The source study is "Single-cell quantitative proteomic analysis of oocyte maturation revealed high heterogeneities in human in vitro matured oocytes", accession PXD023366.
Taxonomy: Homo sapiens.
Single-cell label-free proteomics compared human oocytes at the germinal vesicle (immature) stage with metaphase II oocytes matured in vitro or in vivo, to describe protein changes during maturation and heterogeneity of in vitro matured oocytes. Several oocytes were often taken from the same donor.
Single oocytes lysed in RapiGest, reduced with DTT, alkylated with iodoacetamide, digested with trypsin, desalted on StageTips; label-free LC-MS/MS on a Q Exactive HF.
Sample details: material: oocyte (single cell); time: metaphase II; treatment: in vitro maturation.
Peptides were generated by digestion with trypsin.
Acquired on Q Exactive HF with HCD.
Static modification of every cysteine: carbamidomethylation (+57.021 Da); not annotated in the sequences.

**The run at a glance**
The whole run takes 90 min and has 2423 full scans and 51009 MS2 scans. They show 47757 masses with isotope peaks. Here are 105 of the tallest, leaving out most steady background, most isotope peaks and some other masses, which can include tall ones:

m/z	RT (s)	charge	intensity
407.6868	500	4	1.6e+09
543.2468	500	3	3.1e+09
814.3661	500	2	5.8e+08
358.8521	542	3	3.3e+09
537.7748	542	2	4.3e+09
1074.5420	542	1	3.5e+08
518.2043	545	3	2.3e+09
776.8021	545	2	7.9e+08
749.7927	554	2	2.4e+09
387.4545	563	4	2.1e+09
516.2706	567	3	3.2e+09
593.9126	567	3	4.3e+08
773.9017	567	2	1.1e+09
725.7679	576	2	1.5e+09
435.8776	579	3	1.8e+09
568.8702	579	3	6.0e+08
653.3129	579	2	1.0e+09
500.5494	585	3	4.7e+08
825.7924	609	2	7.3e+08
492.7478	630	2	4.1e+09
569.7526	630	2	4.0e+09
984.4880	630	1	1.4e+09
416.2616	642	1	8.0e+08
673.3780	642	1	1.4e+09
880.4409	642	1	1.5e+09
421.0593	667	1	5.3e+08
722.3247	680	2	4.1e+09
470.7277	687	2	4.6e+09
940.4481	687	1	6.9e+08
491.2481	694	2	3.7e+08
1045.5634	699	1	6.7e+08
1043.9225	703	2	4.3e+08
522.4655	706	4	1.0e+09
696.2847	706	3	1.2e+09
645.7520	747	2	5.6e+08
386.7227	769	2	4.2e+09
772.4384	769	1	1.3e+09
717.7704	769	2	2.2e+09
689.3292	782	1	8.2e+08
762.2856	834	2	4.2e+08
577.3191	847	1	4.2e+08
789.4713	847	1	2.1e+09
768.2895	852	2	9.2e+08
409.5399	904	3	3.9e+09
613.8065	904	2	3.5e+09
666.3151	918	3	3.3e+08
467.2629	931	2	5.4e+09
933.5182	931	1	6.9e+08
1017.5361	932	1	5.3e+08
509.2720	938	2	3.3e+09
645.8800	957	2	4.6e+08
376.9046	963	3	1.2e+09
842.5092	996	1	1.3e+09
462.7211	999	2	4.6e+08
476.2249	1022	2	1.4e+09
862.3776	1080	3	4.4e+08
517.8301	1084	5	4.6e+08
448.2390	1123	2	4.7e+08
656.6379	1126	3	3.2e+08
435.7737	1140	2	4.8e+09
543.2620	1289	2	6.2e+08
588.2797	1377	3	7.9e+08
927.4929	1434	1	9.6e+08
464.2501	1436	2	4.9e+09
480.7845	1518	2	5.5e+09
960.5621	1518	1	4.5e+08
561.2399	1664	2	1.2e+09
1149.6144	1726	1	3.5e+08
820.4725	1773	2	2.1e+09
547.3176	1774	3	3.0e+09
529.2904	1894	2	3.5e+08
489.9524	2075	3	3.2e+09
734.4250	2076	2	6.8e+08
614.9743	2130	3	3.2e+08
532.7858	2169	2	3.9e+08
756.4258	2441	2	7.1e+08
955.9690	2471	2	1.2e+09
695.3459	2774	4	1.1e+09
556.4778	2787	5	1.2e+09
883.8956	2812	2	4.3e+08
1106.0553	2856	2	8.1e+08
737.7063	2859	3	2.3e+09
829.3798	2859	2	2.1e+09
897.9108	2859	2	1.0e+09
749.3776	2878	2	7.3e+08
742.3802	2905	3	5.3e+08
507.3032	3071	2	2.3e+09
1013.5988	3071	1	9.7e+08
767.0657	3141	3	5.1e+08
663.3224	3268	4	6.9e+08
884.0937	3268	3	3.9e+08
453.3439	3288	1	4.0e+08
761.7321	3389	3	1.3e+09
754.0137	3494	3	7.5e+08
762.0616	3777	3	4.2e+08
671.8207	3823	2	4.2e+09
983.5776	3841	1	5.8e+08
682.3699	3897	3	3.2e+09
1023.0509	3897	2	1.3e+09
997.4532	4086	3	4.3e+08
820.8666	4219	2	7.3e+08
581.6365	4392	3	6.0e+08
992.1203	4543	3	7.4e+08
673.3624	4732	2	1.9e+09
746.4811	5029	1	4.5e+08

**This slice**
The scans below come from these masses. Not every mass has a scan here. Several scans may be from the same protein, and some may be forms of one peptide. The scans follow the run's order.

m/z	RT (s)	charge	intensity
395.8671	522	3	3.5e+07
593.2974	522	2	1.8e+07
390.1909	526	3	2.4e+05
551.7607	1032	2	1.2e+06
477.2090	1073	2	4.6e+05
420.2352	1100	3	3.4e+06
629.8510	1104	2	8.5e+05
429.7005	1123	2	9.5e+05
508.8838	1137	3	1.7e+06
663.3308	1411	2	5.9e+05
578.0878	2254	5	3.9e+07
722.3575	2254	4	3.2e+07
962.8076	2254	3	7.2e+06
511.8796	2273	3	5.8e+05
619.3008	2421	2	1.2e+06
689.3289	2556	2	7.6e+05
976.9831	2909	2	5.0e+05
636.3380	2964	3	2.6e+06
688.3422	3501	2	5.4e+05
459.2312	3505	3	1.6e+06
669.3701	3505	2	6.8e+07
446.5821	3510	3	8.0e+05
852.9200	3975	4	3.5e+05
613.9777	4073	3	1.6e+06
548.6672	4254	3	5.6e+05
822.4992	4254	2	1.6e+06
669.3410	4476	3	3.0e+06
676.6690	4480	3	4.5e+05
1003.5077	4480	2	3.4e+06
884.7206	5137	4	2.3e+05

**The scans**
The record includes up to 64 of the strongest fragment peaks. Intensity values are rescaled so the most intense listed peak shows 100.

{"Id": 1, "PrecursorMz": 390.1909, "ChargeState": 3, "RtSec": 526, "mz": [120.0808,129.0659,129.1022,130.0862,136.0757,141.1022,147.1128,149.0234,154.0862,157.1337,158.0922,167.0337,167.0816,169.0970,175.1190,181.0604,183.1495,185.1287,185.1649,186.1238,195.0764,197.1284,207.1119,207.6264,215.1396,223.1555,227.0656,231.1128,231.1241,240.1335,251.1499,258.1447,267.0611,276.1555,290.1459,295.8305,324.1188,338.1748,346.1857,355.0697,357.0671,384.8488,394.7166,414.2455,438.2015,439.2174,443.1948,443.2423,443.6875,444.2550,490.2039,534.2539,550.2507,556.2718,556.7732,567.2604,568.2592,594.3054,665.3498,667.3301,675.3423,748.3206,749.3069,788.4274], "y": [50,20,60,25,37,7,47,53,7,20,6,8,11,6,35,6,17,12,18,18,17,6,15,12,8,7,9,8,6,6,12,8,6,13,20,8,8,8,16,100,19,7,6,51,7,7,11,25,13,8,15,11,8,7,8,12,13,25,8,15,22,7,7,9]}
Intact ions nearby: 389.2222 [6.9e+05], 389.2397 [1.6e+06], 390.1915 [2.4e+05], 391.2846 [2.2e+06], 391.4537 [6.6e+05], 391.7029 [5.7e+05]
Ranking:
  GQ[-17.0265]DPLADRGEK (prob. 0.70)
From: Major vault protein (MVP, Q14764), if the peptide is right
Annotated peaks: 147.1128 (y1); 276.1555 (y2); 675.3423 (y6); 338.1748 (y6++); 788.4274 (y7); 394.7166 (y7++); 443.2423 (y8++); 295.8305 (y8+++); 556.2718 (y10++); 129.1022 (y1-H2O); 130.0862 (y1-NH3); 258.1447 (y2-H2O); 267.0611 (b3-NH3); 438.2015 (b9-H2O++); 556.7732 (y10++ 13C)

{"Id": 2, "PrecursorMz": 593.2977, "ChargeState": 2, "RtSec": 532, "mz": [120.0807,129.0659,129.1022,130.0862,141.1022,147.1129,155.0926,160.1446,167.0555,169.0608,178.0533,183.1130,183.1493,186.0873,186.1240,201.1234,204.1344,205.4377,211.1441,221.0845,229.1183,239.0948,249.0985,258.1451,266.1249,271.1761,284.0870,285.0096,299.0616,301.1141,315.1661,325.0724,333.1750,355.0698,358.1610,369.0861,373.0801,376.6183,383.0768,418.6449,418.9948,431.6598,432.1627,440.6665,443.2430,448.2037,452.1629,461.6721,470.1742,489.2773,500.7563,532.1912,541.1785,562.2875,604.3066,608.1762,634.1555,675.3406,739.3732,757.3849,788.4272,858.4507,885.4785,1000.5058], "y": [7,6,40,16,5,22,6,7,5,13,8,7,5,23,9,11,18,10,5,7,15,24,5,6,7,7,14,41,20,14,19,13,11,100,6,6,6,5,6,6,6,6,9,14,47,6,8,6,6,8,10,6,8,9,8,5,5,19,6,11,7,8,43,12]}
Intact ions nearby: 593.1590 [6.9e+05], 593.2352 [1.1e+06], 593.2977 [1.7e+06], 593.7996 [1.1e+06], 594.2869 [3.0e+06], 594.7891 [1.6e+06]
Ranking:
  GQDPLADRGEK (prob. 0.98)
From: Major vault protein (MVP, Q14764)
Annotated peaks: 147.1129 (y1); 333.1750 (y3); 489.2773 (y4); 604.3066 (y5); 675.3406 (y6); 788.4272 (y7); 885.4785 (y8); 443.2430 (y8++); 1000.5058 (y9); 500.7563 (y9++); 186.0873 (b2); 301.1141 (b3); 129.1022 (y1-H2O); 130.0862 (y1-NH3); 258.1451 (y2-H2O); 315.1661 (y3-H2O); 169.0608 (b2-NH3); 284.0870 (b3-NH3)

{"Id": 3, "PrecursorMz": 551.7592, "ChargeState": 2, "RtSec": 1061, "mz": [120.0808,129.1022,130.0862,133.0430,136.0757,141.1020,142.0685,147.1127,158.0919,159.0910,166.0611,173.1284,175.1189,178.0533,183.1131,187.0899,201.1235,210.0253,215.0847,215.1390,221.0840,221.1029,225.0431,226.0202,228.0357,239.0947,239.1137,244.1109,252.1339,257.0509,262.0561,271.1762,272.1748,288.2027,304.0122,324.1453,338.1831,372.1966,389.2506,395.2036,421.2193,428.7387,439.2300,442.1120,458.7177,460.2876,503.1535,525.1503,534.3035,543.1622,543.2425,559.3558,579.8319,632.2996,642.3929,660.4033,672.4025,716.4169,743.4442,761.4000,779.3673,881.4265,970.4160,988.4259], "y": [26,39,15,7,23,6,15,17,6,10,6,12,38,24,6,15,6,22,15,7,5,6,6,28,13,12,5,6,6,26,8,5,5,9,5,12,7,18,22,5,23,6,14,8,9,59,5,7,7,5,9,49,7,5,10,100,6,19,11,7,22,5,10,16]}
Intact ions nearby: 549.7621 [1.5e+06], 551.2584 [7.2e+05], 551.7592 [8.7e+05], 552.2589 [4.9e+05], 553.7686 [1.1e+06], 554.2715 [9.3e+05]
Ranking:
  WHFEVNDR (prob. 0.85)
From: Major vault protein (MVP, Q14764)
Annotated peaks: 175.1189 (y1); 252.1339 (y4++); 632.2996 (y5); 779.3673 (y6); 458.7177 (y7++); 324.1453 (b2); 158.0919 (y1-NH3); 543.2425 (prec-NH3++); 120.0808 (immonium F); 159.0910 (immonium W)

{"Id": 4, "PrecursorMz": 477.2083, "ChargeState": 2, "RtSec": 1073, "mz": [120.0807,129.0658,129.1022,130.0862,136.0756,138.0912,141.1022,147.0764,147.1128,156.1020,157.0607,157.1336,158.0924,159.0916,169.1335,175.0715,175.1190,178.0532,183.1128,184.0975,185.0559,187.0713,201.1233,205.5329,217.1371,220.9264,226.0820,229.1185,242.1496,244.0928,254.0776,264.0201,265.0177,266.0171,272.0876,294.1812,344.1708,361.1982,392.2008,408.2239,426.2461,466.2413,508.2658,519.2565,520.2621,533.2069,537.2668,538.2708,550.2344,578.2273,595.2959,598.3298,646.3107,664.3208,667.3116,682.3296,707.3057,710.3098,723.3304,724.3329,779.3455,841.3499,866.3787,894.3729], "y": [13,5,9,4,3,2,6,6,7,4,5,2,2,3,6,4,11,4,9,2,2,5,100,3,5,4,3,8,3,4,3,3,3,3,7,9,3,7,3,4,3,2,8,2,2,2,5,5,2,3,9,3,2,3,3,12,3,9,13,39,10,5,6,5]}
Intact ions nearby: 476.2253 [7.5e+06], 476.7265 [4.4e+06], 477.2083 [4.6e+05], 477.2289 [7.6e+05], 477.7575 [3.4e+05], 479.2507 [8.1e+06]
Ranking:
  SSD[-18.0106]SSFWR (prob. 0.85)
From: T-cell leukemia/lymphoma protein 1A (TCL1A, P56279)
Annotated peaks: 175.1190 (y1); 361.1982 (y2); 508.2658 (y3); 595.2959 (y4); 682.3296 (y5); 779.3455 (y6); 866.3787 (y7); 175.0715 (b2); 272.0876 (b3); 158.0924 (y1-NH3); 344.1708 (y2-NH3); 664.3208 (y5-H2O); 157.0607 (b2-H2O); 254.0776 (b3-H2O); 147.0764 (a2); 244.0928 (a3); 120.0807 (immonium F); 159.0916 (immonium W)

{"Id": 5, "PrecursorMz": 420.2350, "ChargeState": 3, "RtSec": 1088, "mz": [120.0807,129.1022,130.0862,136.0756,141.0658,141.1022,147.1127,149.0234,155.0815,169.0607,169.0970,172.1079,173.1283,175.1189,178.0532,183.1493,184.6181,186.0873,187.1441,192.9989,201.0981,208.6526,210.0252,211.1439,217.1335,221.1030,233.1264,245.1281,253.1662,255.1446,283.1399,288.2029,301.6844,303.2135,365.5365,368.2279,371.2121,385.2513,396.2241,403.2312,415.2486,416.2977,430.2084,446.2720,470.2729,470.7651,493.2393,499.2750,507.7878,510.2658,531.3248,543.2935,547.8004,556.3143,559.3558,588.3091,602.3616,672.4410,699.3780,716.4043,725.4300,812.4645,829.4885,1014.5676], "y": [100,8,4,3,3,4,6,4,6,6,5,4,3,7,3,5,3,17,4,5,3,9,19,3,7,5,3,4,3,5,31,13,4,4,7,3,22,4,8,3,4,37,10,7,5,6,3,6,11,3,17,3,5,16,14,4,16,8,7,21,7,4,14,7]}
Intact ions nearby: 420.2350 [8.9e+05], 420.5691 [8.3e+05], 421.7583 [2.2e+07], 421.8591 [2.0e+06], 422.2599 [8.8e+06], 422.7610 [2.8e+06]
Ranking:
  FPGQLNADLRK (prob. 0.99)
From: Tubulin beta-8 chain (TUBB8, Q3ZCM7) (or a close relative)
Annotated peaks: 147.1127 (y1); 303.2135 (y2); 416.2977 (y3); 208.6526 (y3++); 531.3248 (y4); 602.3616 (y5); 301.6844 (y5++); 716.4043 (y6); 829.4885 (y7); 415.2486 (y7++); 1014.5676 (y9); 507.7878 (y9++); 556.3143 (y10++); 371.2121 (y10+++); 245.1281 (b2); 430.2084 (b4); 543.2935 (b5); 129.1022 (y1-H2O); 130.0862 (y1-NH3); 699.3780 (y6-NH3); 812.4645 (y7-NH3); 470.2729 (y8-H2O++); 470.7651 (y8-NH3++); 499.2750 (y9-NH3++); 217.1335 (a2); 155.0815 (int. PG); 186.0873 (int. GQ); 283.1399 (int. PGQ); 396.2241 (int. PGQL); 510.2658 (int. PGQLN); 120.0807 (immonium F)

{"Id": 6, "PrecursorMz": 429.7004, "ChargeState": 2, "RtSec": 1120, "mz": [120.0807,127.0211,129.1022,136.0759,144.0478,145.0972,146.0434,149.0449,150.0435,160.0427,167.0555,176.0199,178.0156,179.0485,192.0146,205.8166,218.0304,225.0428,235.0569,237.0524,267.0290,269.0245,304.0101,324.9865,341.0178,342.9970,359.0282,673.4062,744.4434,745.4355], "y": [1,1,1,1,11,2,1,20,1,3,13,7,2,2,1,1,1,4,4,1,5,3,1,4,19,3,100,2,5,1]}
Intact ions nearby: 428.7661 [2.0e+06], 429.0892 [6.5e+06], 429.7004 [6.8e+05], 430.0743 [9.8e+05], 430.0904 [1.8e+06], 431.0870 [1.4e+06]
Ranking: unassigned

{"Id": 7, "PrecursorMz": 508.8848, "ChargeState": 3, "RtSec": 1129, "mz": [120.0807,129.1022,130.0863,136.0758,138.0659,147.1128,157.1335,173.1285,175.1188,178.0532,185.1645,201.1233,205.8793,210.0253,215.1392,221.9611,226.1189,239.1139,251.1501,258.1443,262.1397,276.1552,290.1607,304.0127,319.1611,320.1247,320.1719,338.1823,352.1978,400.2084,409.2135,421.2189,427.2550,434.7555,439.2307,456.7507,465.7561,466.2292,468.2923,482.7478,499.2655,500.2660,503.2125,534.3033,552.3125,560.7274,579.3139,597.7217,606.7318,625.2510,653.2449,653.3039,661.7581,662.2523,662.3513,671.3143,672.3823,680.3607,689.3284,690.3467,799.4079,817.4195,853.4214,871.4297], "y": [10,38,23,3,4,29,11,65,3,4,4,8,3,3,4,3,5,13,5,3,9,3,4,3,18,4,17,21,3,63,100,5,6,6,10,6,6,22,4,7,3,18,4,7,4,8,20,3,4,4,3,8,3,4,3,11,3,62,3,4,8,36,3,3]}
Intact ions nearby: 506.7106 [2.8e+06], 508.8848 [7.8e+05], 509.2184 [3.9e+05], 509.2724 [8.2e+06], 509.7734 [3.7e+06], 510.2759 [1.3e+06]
Ranking:
  ALQPLEEGEDEEK + a calcium ion in place of two protons (+37.947 Da) (site open) (prob. 0.40)
From: Major vault protein (MVP, Q14764), if the peptide is right
Annotated peaks: 147.1128 (y1); 276.1552 (y2); 606.7318 (y10++); 129.1022 (y1-H2O); 130.0863 (y1-NH3); 258.1443 (y2-H2O); 597.7217 (y10-H2O++); 661.7581 (y11-H2O++); 662.2523 (y11-NH3++); 157.1335 (a2); 503.2125 (prec-NH3+++)

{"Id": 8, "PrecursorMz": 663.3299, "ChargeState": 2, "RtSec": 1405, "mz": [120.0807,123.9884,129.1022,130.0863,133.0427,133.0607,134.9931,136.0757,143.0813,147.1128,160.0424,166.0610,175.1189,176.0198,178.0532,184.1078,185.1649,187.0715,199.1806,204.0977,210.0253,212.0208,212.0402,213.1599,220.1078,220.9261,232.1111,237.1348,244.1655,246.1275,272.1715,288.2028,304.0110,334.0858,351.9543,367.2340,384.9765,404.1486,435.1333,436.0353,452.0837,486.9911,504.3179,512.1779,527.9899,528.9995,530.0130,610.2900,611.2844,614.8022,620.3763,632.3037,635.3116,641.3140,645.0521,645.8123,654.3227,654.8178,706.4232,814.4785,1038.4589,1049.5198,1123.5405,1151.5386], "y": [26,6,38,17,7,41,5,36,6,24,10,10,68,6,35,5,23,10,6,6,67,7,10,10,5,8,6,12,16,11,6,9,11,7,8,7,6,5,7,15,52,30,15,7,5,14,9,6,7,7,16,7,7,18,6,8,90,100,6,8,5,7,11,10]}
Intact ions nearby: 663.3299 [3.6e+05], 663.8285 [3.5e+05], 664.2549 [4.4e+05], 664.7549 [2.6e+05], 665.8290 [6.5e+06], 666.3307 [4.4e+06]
Ranking: unassigned

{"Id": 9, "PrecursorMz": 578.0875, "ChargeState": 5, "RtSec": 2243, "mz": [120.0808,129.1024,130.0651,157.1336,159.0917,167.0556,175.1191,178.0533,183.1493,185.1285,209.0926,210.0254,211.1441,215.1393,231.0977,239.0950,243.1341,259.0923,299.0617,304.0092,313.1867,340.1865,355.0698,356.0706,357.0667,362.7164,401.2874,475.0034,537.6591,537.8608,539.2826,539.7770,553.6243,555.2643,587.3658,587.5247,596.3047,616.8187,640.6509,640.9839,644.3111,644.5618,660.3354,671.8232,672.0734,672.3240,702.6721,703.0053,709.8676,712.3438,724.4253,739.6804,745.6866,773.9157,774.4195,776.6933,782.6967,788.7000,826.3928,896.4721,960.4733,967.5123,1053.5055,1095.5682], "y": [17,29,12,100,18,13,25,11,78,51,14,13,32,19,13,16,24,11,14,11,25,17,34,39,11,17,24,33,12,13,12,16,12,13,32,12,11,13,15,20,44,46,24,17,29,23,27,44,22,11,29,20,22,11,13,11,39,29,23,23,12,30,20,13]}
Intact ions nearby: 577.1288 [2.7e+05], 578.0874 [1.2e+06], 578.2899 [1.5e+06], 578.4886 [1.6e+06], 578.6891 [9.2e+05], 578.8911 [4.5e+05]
Ranking:
  ALQPLEEGEDEEKVSHQAGDHWLIR (prob. 0.99)
From: Major vault protein (MVP, Q14764)
Annotated peaks: 175.1191 (y1); 401.2874 (y3); 587.3658 (y4); 724.4253 (y5); 362.7164 (y5++); 896.4721 (y7); 967.5123 (y8); 1095.5682 (y9); 616.8187 (y10++); 660.3354 (y11++); 709.8676 (y12++); 773.9157 (y13++); 960.4733 (y16++); 640.6509 (y16+++); 1053.5055 (y18++); 702.6721 (y18+++); 745.6866 (y19+++); 788.7000 (y20+++); 826.3928 (y21+++); 185.1285 (b2); 313.1867 (b3); 539.2826 (y9-H2O++); 539.7770 (y9-NH3++); 157.1336 (a2); 183.1493 (int. PL-CO); 211.1441 (int. PL); 215.1393 (int. LE-CO); 231.0977 (int. EE-CO); 243.1341 (int. LE); 259.0923 (int. EE); 340.1865 (int. PLE); 159.0917 (immonium W); 640.9839 (y16+++ 13C); 703.0053 (y18+++ 13C); 774.4195 (y13++ 13C)

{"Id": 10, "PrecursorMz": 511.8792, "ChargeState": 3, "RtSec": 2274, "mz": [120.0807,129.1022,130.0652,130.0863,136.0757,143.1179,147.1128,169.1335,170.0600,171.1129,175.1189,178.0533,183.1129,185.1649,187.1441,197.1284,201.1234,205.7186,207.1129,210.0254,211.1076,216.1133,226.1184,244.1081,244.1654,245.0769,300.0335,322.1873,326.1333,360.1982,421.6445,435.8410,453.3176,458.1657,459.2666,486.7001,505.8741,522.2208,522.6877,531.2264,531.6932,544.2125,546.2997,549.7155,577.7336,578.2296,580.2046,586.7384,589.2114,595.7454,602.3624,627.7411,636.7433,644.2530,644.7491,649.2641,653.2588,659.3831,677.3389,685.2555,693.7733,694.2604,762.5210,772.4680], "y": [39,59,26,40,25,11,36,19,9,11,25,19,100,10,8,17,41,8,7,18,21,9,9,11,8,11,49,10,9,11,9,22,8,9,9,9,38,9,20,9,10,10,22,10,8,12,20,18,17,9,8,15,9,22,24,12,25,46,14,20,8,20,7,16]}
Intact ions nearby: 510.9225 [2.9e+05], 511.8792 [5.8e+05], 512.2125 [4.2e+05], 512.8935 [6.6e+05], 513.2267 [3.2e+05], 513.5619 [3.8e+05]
Ranking:
  EVDEQMFNIQDK with a calcium ion in place of two protons (+37.947 Da); the site is not settled (prob. 0.35)
From: Tubulin beta-8 chain (TUBB8, Q3ZCM7) (or a close relative), if the peptide is right
Annotated peaks: 147.1128 (y1); 595.7454 (y9++); 653.2588 (y10++); 435.8410 (y10+++); 129.1022 (y1-H2O); 130.0863 (y1-NH3); 586.7384 (y9-H2O++); 644.2530 (y10-H2O++); 644.7491 (y10-NH3++); 211.1076 (b2-H2O); 326.1333 (b3-H2O); 201.1234 (a2); 505.8741 (prec-H2O+++); 120.0807 (immonium F)

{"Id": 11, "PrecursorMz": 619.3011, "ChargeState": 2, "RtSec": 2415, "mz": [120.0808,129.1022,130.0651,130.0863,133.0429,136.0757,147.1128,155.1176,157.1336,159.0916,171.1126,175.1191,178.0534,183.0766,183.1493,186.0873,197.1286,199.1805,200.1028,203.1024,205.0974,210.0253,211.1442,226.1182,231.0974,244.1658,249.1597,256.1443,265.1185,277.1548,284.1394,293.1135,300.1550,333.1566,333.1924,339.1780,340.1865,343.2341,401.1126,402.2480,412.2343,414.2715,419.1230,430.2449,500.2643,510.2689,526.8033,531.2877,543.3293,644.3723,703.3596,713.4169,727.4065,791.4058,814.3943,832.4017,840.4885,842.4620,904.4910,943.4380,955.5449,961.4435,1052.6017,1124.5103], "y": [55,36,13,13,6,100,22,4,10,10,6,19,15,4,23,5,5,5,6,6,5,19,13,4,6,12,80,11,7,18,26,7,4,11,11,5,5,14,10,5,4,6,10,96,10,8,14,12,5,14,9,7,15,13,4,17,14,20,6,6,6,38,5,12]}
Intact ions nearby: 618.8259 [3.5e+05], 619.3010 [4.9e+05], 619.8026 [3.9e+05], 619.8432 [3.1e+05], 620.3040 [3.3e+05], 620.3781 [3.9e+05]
Ranking:
  LYEECIPWK (prob. 0.99)
From: Sperm-egg fusion protein Juno (IZUMO1R, A6ND01)
Annotated peaks: 147.1128 (y1); 333.1924 (y2); 430.2449 (y3); 543.3293 (y4); 703.3596 (y5); 832.4017 (y6); 961.4435 (y7); 1124.5103 (y8); 277.1548 (b2); 129.1022 (y1-H2O); 130.0863 (y1-NH3); 412.2343 (y3-H2O); 814.3943 (y6-H2O); 943.4380 (y7-H2O); 249.1597 (a2); 183.1493 (int. IP-CO); 211.1442 (int. IP); 256.1443 (int. PW-CO); 265.1185 (int. YE-CO); 284.1394 (int. PW); 293.1135 (int. YE); 401.1126 (int. EEC-H2O); 419.1230 (int. EEC); 133.0429 (immonium C(cam)); 136.0757 (immonium Y); 159.0916 (immonium W)

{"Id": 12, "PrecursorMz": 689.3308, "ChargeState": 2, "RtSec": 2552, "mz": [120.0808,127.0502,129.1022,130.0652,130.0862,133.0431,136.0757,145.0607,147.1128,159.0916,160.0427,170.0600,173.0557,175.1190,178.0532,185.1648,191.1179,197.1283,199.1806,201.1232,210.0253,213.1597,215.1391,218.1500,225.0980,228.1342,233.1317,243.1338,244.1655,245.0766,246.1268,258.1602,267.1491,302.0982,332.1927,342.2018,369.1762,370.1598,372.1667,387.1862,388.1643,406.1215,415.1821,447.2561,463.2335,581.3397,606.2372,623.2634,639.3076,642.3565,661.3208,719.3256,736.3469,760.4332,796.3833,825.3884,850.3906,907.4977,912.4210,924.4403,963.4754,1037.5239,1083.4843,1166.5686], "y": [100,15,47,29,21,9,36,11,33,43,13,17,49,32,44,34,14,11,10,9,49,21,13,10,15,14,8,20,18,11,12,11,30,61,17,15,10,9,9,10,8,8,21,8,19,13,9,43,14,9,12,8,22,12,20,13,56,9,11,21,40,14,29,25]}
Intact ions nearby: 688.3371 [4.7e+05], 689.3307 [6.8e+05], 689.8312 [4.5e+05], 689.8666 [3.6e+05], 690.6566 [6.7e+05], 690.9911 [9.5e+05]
Ranking:
  GDELLNICMNAK (prob. 0.99)
From: Sperm-egg fusion protein Juno (IZUMO1R, A6ND01)
Annotated peaks: 147.1128 (y1); 218.1500 (y2); 332.1927 (y3); 463.2335 (y4); 623.2634 (y5); 736.3469 (y6); 850.3906 (y7); 963.4754 (y8); 173.0557 (b2); 302.0982 (b3); 415.1821 (b4); 129.1022 (y1-H2O); 130.0862 (y1-NH3); 201.1232 (y2-NH3); 606.2372 (y5-NH3); 719.3256 (y6-NH3); 145.0607 (a2); 387.1862 (a4); 388.1643 (int. NIC); 406.1215 (int. CMN); 133.0431 (immonium C(cam))

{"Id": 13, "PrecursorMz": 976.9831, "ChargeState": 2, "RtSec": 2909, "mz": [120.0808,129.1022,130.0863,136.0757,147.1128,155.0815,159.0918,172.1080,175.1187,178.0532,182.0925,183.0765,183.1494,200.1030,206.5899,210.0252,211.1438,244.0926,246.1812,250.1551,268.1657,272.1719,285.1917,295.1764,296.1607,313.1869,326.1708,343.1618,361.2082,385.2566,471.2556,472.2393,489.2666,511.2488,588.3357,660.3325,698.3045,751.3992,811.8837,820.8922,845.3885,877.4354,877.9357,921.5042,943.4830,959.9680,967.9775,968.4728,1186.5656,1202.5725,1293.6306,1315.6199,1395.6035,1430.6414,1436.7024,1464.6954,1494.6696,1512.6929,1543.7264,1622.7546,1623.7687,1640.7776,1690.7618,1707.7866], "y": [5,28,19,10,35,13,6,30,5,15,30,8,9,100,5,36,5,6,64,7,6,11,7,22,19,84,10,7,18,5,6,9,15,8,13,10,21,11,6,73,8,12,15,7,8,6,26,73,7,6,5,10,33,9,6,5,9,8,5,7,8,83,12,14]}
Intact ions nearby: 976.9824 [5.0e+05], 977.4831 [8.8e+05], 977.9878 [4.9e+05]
Ranking:
  QAIPLDENEGIYVQDVK, carrying a sodium ion in place of a proton (+21.982 Da) at an undetermined site (prob. 0.90)
From: Major vault protein (MVP, Q14764)
Annotated peaks: 147.1128 (y1); 246.1812 (y2); 361.2082 (y3); 489.2666 (y4); 588.3357 (y5); 751.3992 (y6); 921.5042 (y8); 1293.6306 (y11); 1430.6414 (y12); 1543.7264 (y13); 1640.7776 (y14); 820.8922 (y14++); 877.4354 (y15++); 200.1030 (b2); 313.1869 (b3); 660.3325 (b6); 1202.5725 (b11); 1464.6954 (b13); 1707.7866 (b15); 129.1022 (y1-H2O); 130.0863 (y1-NH3); 471.2556 (y4-H2O); 472.2393 (y4-NH3); 1622.7546 (y14-H2O); 811.8837 (y14-H2O++); 182.0925 (b2-H2O); 183.0765 (b2-NH3); 295.1764 (b3-H2O); 296.1607 (b3-NH3); 1690.7618 (b15-NH3); 172.1080 (a2); 285.1917 (a3); 1436.7024 (a13); 967.9775 (prec-H2O++); 968.4728 (prec-NH3++); 183.1494 (int. IP-CO); 211.1438 (int. IP); 244.0926 (int. EN); 343.1618 (int. VQD); 136.0757 (immonium Y); 877.9357 (y15++ 13C); 1623.7687 (y14-H2O 13C)

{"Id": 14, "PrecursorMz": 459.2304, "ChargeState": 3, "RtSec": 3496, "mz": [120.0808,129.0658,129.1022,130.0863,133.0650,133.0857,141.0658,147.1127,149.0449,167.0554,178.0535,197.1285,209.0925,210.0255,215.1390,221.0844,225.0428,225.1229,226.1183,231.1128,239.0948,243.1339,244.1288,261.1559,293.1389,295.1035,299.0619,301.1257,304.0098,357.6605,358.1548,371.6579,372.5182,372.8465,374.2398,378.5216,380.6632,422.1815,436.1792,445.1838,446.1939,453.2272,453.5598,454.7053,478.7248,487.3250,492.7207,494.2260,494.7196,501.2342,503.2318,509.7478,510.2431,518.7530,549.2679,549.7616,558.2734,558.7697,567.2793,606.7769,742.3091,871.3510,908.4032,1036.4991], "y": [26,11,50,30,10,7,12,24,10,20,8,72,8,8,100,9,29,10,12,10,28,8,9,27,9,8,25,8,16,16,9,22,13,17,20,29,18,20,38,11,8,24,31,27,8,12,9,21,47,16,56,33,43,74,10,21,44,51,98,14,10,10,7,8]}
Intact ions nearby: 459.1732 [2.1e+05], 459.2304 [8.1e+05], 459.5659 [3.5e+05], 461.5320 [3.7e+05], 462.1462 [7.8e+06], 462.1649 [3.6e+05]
Ranking:
  ELPPGVEELLNK + a calcium ion in place of two protons (+37.947 Da) (site open) (prob. 0.90)
From: Major vault protein (MVP, Q14764)
Annotated peaks: 147.1127 (y1); 261.1559 (y2); 374.2398 (y3); 487.3250 (y4); 1036.4991 (y9); 518.7530 (y9++); 567.2793 (y10++); 378.5216 (y10+++); 243.1339 (b2); 129.1022 (y1-H2O); 130.0863 (y1-NH3); 244.1288 (y2-NH3); 509.7478 (y9-H2O++); 510.2431 (y9-NH3++); 558.2734 (y10-H2O++); 558.7697 (y10-NH3++); 225.1229 (b2-H2O); 742.3091 (b7-H2O); 871.3510 (b8-H2O); 215.1390 (a2); 453.2272 (prec-H2O+++); 453.5598 (prec-NH3+++)

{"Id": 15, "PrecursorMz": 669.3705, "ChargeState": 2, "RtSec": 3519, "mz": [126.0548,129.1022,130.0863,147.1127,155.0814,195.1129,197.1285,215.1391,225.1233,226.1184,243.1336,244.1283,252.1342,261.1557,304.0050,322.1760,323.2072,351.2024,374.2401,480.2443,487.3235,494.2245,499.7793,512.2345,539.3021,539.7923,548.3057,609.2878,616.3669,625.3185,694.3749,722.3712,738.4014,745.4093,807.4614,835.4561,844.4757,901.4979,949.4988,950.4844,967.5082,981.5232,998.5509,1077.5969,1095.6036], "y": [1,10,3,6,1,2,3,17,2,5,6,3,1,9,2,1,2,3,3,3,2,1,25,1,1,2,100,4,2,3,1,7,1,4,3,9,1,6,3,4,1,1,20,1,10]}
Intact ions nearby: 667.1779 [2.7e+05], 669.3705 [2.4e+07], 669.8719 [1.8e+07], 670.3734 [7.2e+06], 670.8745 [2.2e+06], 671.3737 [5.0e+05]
Relative to scan 14, the neutral mass is about 37.94 Da lighter. Shared peaks include that scan's b2, y1, y2, y3 and y4. Moved by the same mass, divided by the ion's charge: that scan's y9 to 998.5509, y9++ to 499.7793, y10++ to 548.3057.
Ranking:
  ELPPGVEELLNK (prob. 0.99)
From: Major vault protein (MVP, Q14764)
Annotated peaks: 147.1127 (y1); 261.1557 (y2); 374.2401 (y3); 487.3235 (y4); 616.3669 (y5); 745.4093 (y6); 844.4757 (y7); 901.4979 (y8); 998.5509 (y9); 499.7793 (y9++); 1095.6036 (y10); 548.3057 (y10++); 243.1336 (b2); 722.3712 (b7); 129.1022 (y1-H2O); 130.0863 (y1-NH3); 244.1283 (y2-NH3); 981.5232 (y9-NH3); 539.3021 (y10-H2O++); 539.7923 (y10-NH3++); 225.1233 (b2-H2O); 322.1760 (b3-H2O); 215.1391 (a2); 694.3749 (a7); 155.0814 (int. PG); 195.1129 (int. PP); 252.1342 (int. PPG); 351.2024 (int. PPGV); 480.2443 (int. PPGVE); 512.2345 (int. PGVEE); 609.2878 (int. PPGVEE); 625.3185 (int. PGVEEL)

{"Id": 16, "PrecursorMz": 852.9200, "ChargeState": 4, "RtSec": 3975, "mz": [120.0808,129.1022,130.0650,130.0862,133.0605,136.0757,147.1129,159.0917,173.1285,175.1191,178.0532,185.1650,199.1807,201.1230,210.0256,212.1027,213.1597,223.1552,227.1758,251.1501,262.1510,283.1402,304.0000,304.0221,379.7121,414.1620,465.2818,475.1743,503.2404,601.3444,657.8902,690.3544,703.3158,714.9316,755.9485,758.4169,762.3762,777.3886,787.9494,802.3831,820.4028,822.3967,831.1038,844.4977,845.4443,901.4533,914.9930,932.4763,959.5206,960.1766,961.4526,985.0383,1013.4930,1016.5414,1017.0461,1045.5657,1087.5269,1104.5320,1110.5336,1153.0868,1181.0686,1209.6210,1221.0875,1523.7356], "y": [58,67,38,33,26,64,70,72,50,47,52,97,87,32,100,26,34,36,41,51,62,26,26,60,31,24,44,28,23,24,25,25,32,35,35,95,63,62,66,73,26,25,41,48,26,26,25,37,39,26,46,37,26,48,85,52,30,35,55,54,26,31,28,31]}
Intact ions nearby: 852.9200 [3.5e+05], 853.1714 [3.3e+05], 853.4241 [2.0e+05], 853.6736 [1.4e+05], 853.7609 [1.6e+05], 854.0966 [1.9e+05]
Ranking:
  QAVMSAQHFVSTEQVELPGPGQWVVAECPAR (prob. 0.90)
From: L-fucose kinase (FCSK, Q8N0W3)
Annotated peaks: 175.1191 (y1); 503.2404 (y4); 703.3158 (y6); 802.3831 (y7); 901.4533 (y8); 1087.5269 (y9); 1523.7356 (y14); 762.3762 (y14++); 822.3967 (b15++); 120.0808 (immonium F); 159.0917 (immonium W)

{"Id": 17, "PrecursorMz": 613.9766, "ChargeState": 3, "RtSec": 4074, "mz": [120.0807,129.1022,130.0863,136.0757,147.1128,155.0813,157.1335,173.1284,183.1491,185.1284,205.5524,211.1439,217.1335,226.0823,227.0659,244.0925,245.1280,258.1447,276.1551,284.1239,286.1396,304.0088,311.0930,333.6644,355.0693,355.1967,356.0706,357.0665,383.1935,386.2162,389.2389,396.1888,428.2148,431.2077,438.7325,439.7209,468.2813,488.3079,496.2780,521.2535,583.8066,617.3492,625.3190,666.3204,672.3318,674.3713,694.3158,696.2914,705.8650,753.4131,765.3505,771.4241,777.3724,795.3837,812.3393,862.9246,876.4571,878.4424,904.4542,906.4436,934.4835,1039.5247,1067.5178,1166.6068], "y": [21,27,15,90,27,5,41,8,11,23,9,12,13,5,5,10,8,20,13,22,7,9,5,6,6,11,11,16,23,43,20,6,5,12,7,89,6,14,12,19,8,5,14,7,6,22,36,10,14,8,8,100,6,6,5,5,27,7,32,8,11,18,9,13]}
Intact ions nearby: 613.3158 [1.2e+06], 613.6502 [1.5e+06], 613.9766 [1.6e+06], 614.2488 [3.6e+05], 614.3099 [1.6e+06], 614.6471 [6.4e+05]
Ranking:
  LAQDPFPLYPGEVLEK and an aluminium ion in place of three protons (+23.958 Da), position not fixed by the fragments (prob. 0.90)
From: Major vault protein (MVP, Q14764)
Annotated peaks: 147.1128 (y1); 276.1551 (y2); 389.2389 (y3); 488.3079 (y4); 617.3492 (y5); 674.3713 (y6); 771.4241 (y7); 386.2162 (y7++); 934.4835 (y8); 185.1284 (b2); 696.2914 (b6); 129.1022 (y1-H2O); 130.0863 (y1-NH3); 258.1447 (y2-H2O); 753.4131 (y7-H2O); 157.1335 (a2); 155.0813 (int. PG); 183.1491 (int. PL-CO); 211.1439 (int. PL); 217.1335 (int. PF-CO); 245.1280 (int. PF); 284.1239 (int. PGE); 286.1396 (int. GEV); 383.1935 (int. PGEV); 496.2780 (int. PGEVL); 625.3190 (int. PGEVLE); 120.0807 (immonium F); 136.0757 (immonium Y)

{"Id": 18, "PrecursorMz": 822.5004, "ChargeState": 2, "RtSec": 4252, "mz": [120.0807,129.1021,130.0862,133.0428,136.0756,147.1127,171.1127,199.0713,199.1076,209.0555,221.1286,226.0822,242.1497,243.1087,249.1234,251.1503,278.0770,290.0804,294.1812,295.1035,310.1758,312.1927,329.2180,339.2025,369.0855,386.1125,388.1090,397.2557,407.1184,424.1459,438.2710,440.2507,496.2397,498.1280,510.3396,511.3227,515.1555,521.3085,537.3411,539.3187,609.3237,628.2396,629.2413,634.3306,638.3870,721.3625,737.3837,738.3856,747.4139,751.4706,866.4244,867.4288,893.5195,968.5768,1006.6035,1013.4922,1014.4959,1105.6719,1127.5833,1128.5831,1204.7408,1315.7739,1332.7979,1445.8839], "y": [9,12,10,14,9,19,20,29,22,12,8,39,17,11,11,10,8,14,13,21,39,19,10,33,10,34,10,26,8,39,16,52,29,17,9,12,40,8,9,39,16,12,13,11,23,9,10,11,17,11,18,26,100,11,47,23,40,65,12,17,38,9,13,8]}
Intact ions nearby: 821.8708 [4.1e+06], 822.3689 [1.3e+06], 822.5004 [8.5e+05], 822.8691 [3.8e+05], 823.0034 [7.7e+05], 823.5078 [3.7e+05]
Ranking:
  TPLQVVLPNTALHLK (prob. 0.99)
From: Major vault protein (MVP, Q14764)
Annotated peaks: 147.1127 (y1); 397.2557 (y3); 510.3396 (y4); 893.5195 (y8); 1006.6035 (y9); 1105.6719 (y10); 1204.7408 (y11); 1332.7979 (y12); 1445.8839 (y13); 199.1076 (b2); 312.1927 (b3); 440.2507 (b4); 539.3187 (b5); 638.3870 (b6); 751.4706 (b7); 129.1021 (y1-H2O); 130.0862 (y1-NH3); 1315.7739 (y12-NH3); 294.1812 (b3-H2O); 521.3085 (b5-H2O); 171.1127 (a2); 511.3227 (a5); 242.1497 (int. LQ); 251.1503 (int. LH); 339.2025 (int. PLQ); 438.2710 (int. PLQV); 537.3411 (int. PLQVV); 634.3306 (int. PNTALH)

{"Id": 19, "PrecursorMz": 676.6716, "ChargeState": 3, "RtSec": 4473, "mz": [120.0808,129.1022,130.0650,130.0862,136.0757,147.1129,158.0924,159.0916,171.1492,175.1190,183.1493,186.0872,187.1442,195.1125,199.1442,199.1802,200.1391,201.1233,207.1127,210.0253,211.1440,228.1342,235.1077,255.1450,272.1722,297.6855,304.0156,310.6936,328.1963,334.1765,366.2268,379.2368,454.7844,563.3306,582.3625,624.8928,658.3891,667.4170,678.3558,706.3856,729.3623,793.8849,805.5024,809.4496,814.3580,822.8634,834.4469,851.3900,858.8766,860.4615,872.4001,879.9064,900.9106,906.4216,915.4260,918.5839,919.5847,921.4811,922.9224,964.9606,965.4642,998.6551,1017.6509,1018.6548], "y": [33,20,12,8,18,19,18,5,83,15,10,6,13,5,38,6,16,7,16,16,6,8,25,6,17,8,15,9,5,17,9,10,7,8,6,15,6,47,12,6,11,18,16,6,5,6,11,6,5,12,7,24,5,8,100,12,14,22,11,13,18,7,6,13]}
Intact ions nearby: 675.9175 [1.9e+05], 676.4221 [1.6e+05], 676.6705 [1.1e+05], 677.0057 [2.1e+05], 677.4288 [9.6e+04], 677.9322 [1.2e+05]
Ranking:
  VVAGDEWLFEGPGTYIPR + a sodium ion in place of a proton (+21.982 Da) (site open) (prob. 0.90)
From: Major vault protein (MVP, Q14764)
Annotated peaks: 175.1190 (y1); 272.1722 (y2); 706.3856 (y6); 860.4615 (y8); 793.8849 (y13++); 851.3900 (y14++); 879.9064 (y15++); 915.4260 (y16++); 964.9606 (y17++); 199.1442 (b2); 158.0924 (y1-NH3); 255.1450 (y2-NH3); 906.4216 (y16-H2O++); 171.1492 (a2); 183.1493 (int. IP-CO); 211.1440 (int. IP); 228.1342 (int. VAG); 120.0808 (immonium F); 136.0757 (immonium Y); 159.0916 (immonium W); 965.4642 (y17++ 13C)

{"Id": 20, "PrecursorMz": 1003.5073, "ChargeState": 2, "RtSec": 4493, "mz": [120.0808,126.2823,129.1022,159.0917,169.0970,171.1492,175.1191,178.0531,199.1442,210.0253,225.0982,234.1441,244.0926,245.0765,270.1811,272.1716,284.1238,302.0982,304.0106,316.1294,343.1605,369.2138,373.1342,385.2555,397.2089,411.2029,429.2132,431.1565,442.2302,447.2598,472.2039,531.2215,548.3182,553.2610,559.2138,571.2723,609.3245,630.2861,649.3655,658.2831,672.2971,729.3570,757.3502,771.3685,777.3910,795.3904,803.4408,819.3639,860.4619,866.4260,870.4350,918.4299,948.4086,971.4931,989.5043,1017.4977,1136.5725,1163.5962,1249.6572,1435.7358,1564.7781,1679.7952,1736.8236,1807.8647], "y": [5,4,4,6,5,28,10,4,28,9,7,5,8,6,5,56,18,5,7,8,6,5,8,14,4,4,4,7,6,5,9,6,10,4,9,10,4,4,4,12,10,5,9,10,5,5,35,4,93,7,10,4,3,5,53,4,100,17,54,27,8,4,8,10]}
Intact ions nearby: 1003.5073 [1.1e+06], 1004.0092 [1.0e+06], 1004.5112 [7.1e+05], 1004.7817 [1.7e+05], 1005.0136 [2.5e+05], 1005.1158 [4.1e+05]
Relative to scan 19, this peptide measures about 21.99 Da lighter. Shared peaks include that scan's b2, y1, y2 and y8.
Ranking:
  VVAGDEWLFEGPGTYIPR (prob. 0.99)
From: Major vault protein (MVP, Q14764)
Annotated peaks: 175.1191 (y1); 272.1716 (y2); 385.2555 (y3); 548.3182 (y4); 649.3655 (y5); 803.4408 (y7); 860.4619 (y8); 989.5043 (y9); 1136.5725 (y10); 1249.6572 (y11); 1435.7358 (y12); 1564.7781 (y13); 1679.7952 (y14); 1736.8236 (y15); 1807.8647 (y16); 199.1442 (b2); 270.1811 (b3); 442.2302 (b5); 571.2723 (b6); 757.3502 (b7); 870.4350 (b8); 1017.4977 (b9); 971.4931 (y9-H2O); 553.2610 (b6-H2O); 171.1492 (a2); 729.3570 (a7); 244.0926 (int. AGD); 245.0765 (int. DE); 284.1238 (int. EGP); 302.0982 (int. GDE); 316.1294 (int. EW); 343.1605 (int. VAGD); 373.1342 (int. AGDE); 411.2029 (int. EWL-H2O); 429.2132 (int. EWL); 431.1565 (int. DEW); 120.0808 (immonium F); 159.0917 (immonium W)

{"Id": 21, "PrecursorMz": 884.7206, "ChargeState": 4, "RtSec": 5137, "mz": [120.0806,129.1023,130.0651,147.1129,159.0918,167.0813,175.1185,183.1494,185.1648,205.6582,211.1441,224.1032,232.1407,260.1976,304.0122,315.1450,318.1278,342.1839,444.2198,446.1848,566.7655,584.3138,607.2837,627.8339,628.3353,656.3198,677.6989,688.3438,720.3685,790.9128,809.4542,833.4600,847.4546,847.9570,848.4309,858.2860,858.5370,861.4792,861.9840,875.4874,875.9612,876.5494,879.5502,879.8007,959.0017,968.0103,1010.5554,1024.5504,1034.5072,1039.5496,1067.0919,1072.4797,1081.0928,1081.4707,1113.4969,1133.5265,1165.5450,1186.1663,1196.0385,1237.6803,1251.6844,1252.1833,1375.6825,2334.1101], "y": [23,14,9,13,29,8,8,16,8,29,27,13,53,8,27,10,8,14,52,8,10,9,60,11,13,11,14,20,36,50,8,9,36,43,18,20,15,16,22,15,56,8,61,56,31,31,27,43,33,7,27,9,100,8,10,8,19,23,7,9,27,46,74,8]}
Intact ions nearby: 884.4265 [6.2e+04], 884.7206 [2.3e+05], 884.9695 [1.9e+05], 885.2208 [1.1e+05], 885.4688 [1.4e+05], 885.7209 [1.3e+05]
Ranking:
  REDVVLGRPMTPTQIGPSLLPIMWQLYPDGR (prob. 0.99)
From: T-cell leukemia/lymphoma protein 1A (TCL1A, P56279)
Annotated peaks: 175.1185 (y1); 232.1407 (y2); 444.2198 (y4); 607.2837 (y5); 720.3685 (y6); 848.4309 (y7); 1034.5072 (y8); 1165.5450 (y9); 1375.6825 (y11); 688.3438 (y11++); 627.8339 (b11++); 790.9128 (b14++); 847.4546 (b15++); 875.9612 (b16++); 584.3138 (b16+++); 968.0103 (b18++); 1024.5504 (b19++); 1081.0928 (b20++); 1186.1663 (b22++); 1251.6844 (b23++); 959.0017 (b18-H2O++); 183.1494 (int. LP-CO); 211.1441 (int. LP); 315.1450 (int. WQ); 318.1278 (int. MW); 342.1839 (int. PIM); 446.1848 (int. MWQ); 656.3198 (int. PIMWQ); 159.0918 (immonium W); 628.3353 (b11++ 13C); 847.9570 (b15++ 13C); 1252.1833 (b23++ 13C)

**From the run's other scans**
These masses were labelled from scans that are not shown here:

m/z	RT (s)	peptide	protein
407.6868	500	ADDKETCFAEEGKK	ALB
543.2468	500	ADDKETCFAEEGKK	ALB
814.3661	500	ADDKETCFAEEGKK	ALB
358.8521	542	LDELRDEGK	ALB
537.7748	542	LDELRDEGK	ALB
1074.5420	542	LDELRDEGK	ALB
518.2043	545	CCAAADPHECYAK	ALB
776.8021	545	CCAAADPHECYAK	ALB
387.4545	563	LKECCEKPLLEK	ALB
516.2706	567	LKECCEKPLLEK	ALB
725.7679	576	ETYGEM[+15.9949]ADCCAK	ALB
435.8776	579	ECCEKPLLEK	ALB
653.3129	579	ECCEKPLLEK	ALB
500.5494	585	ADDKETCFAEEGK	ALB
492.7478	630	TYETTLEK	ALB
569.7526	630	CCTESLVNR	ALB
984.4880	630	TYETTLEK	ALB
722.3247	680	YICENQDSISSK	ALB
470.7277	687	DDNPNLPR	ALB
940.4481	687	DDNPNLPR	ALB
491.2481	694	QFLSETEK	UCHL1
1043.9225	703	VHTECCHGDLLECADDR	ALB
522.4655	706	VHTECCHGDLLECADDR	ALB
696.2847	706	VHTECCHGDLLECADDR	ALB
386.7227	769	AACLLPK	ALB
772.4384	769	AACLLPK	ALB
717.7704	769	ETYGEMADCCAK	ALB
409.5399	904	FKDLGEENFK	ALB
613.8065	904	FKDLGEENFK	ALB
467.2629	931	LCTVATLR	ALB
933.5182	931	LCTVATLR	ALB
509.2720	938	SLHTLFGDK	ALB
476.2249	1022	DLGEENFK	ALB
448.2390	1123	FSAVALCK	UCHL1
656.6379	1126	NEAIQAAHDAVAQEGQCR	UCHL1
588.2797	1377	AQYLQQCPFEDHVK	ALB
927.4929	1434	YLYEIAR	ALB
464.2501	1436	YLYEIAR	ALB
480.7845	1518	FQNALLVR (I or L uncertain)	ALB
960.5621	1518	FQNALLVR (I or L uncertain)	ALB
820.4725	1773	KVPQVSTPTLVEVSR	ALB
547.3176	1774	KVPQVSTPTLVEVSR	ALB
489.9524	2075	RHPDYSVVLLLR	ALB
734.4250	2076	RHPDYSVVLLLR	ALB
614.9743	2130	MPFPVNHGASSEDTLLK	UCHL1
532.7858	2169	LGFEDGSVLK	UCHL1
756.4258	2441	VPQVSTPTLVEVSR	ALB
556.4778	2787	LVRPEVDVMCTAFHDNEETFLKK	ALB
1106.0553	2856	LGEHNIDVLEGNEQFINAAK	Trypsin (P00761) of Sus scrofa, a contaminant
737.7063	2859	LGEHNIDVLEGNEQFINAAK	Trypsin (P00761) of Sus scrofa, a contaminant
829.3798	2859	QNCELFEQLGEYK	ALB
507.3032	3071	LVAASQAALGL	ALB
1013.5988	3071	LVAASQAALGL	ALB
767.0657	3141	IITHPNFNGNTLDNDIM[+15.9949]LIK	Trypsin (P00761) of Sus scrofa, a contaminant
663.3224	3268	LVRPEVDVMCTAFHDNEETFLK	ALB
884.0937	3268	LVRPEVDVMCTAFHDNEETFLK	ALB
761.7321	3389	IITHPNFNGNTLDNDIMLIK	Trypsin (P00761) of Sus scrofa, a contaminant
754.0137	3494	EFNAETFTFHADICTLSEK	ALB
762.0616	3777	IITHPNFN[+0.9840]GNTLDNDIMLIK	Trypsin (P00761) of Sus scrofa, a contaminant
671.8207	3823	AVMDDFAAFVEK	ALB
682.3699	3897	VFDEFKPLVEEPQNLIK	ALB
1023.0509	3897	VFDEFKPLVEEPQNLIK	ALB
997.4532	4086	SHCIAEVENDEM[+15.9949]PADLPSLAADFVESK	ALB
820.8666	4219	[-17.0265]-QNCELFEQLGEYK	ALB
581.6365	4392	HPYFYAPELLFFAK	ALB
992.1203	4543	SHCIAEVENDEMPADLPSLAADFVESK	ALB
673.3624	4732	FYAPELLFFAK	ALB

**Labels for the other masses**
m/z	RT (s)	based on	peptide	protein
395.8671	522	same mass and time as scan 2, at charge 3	GQDPLADRGEK	MVP
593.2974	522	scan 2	GQDPLADRGEK	MVP
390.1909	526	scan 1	GQ[-17.0265]DPLADRGEK (uncertain)	MVP, if the peptide is right
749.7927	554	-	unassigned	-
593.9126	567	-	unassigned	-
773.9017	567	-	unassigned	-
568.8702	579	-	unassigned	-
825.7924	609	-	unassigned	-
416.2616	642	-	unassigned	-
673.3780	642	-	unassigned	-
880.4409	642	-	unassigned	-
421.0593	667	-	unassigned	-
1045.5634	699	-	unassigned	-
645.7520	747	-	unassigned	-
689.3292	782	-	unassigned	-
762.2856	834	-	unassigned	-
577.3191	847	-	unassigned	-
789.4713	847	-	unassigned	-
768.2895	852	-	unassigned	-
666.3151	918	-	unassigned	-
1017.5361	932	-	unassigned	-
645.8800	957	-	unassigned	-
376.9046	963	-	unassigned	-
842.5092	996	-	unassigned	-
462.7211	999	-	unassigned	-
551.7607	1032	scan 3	WHFEVNDR	MVP
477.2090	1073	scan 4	SSD[-18.0106]SSFWR	TCL1A
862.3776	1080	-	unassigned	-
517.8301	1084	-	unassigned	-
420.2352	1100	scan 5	FPGQLNADLRK	TUBB8 (or a close relative)
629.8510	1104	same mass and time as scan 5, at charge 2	FPGQLNADLRK	TUBB8 (or a close relative)
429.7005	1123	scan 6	unassigned	-
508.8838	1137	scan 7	ALQPLEEGEDEEK with a calcium ion in place of two protons (+37.947 Da); the site is not settled (only a guess)	MVP, if the peptide is right
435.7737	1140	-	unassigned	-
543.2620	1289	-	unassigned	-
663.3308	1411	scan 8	unassigned	-
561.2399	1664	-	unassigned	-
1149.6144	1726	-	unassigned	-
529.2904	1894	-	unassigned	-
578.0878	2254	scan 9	ALQPLEEGEDEEKVSHQAGDHWLIR	MVP
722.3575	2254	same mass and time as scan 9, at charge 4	ALQPLEEGEDEEKVSHQAGDHWLIR	MVP
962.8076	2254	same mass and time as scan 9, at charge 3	ALQPLEEGEDEEKVSHQAGDHWLIR	MVP
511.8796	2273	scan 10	EVDEQMFNIQDK plus a calcium ion in place of two protons (+37.947 Da), site not determined (only a guess)	TUBB8 (or a close relative), if the peptide is right
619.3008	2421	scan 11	LYEECIPWK	IZUMO1R
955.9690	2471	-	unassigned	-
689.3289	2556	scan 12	GDELLNICMNAK	IZUMO1R
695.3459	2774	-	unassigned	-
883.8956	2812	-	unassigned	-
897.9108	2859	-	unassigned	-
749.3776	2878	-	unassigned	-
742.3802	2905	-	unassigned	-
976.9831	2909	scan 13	QAIPLDENEGIYVQDVK + a sodium ion in place of a proton (+21.982 Da) (site open)	MVP
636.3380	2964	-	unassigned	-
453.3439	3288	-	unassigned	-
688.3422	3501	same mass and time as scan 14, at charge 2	ELPPGVEELLNK plus a calcium ion in place of two protons (+37.947 Da), site not determined	MVP
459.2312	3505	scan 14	ELPPGVEELLNK + a calcium ion in place of two protons (+37.947 Da) (site open)	MVP
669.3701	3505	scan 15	ELPPGVEELLNK	MVP
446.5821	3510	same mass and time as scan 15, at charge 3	ELPPGVEELLNK	MVP
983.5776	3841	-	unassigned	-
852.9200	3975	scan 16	QAVMSAQHFVSTEQVELPGPGQWVVAECPAR	FCSK
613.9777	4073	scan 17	LAQDPFPLYPGEVLEK + an aluminium ion in place of three protons (+23.958 Da) (site open)	MVP
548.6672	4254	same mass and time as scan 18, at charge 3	TPLQVVLPNTALHLK	MVP
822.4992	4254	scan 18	TPLQVVLPNTALHLK	MVP
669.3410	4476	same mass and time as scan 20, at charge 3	VVAGDEWLFEGPGTYIPR	MVP
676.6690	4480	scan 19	VVAGDEWLFEGPGTYIPR with a sodium ion in place of a proton (+21.982 Da); the site is not settled	MVP
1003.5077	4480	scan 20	VVAGDEWLFEGPGTYIPR	MVP
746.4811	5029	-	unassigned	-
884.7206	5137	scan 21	REDVVLGRPMTPTQIGPSLLPIMWQLYPDGR	TCL1A

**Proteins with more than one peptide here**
- Scans 2, 3, 9, 13, 14, 15, 17, 18, 19 and 20: 8 peptides of Major vault protein (MVP, Q14764). These scans cover residues 92-107, 110-124, 137-154, 336-360, 378-394, 418-440 and 545-552 of its 893 residues. Scans 1 and 7 may belong here too.
- Scans 4 and 21: 2 peptides of T-cell leukemia/lymphoma protein 1A (TCL1A, P56279). These scans cover residues 53-83 and 86-93 of its 114 residues.
- Scans 11 and 12: 2 peptides of Sperm-egg fusion protein Juno (IZUMO1R, A6ND01). These scans cover residues 20-31 and 43-51 of its 250 residues.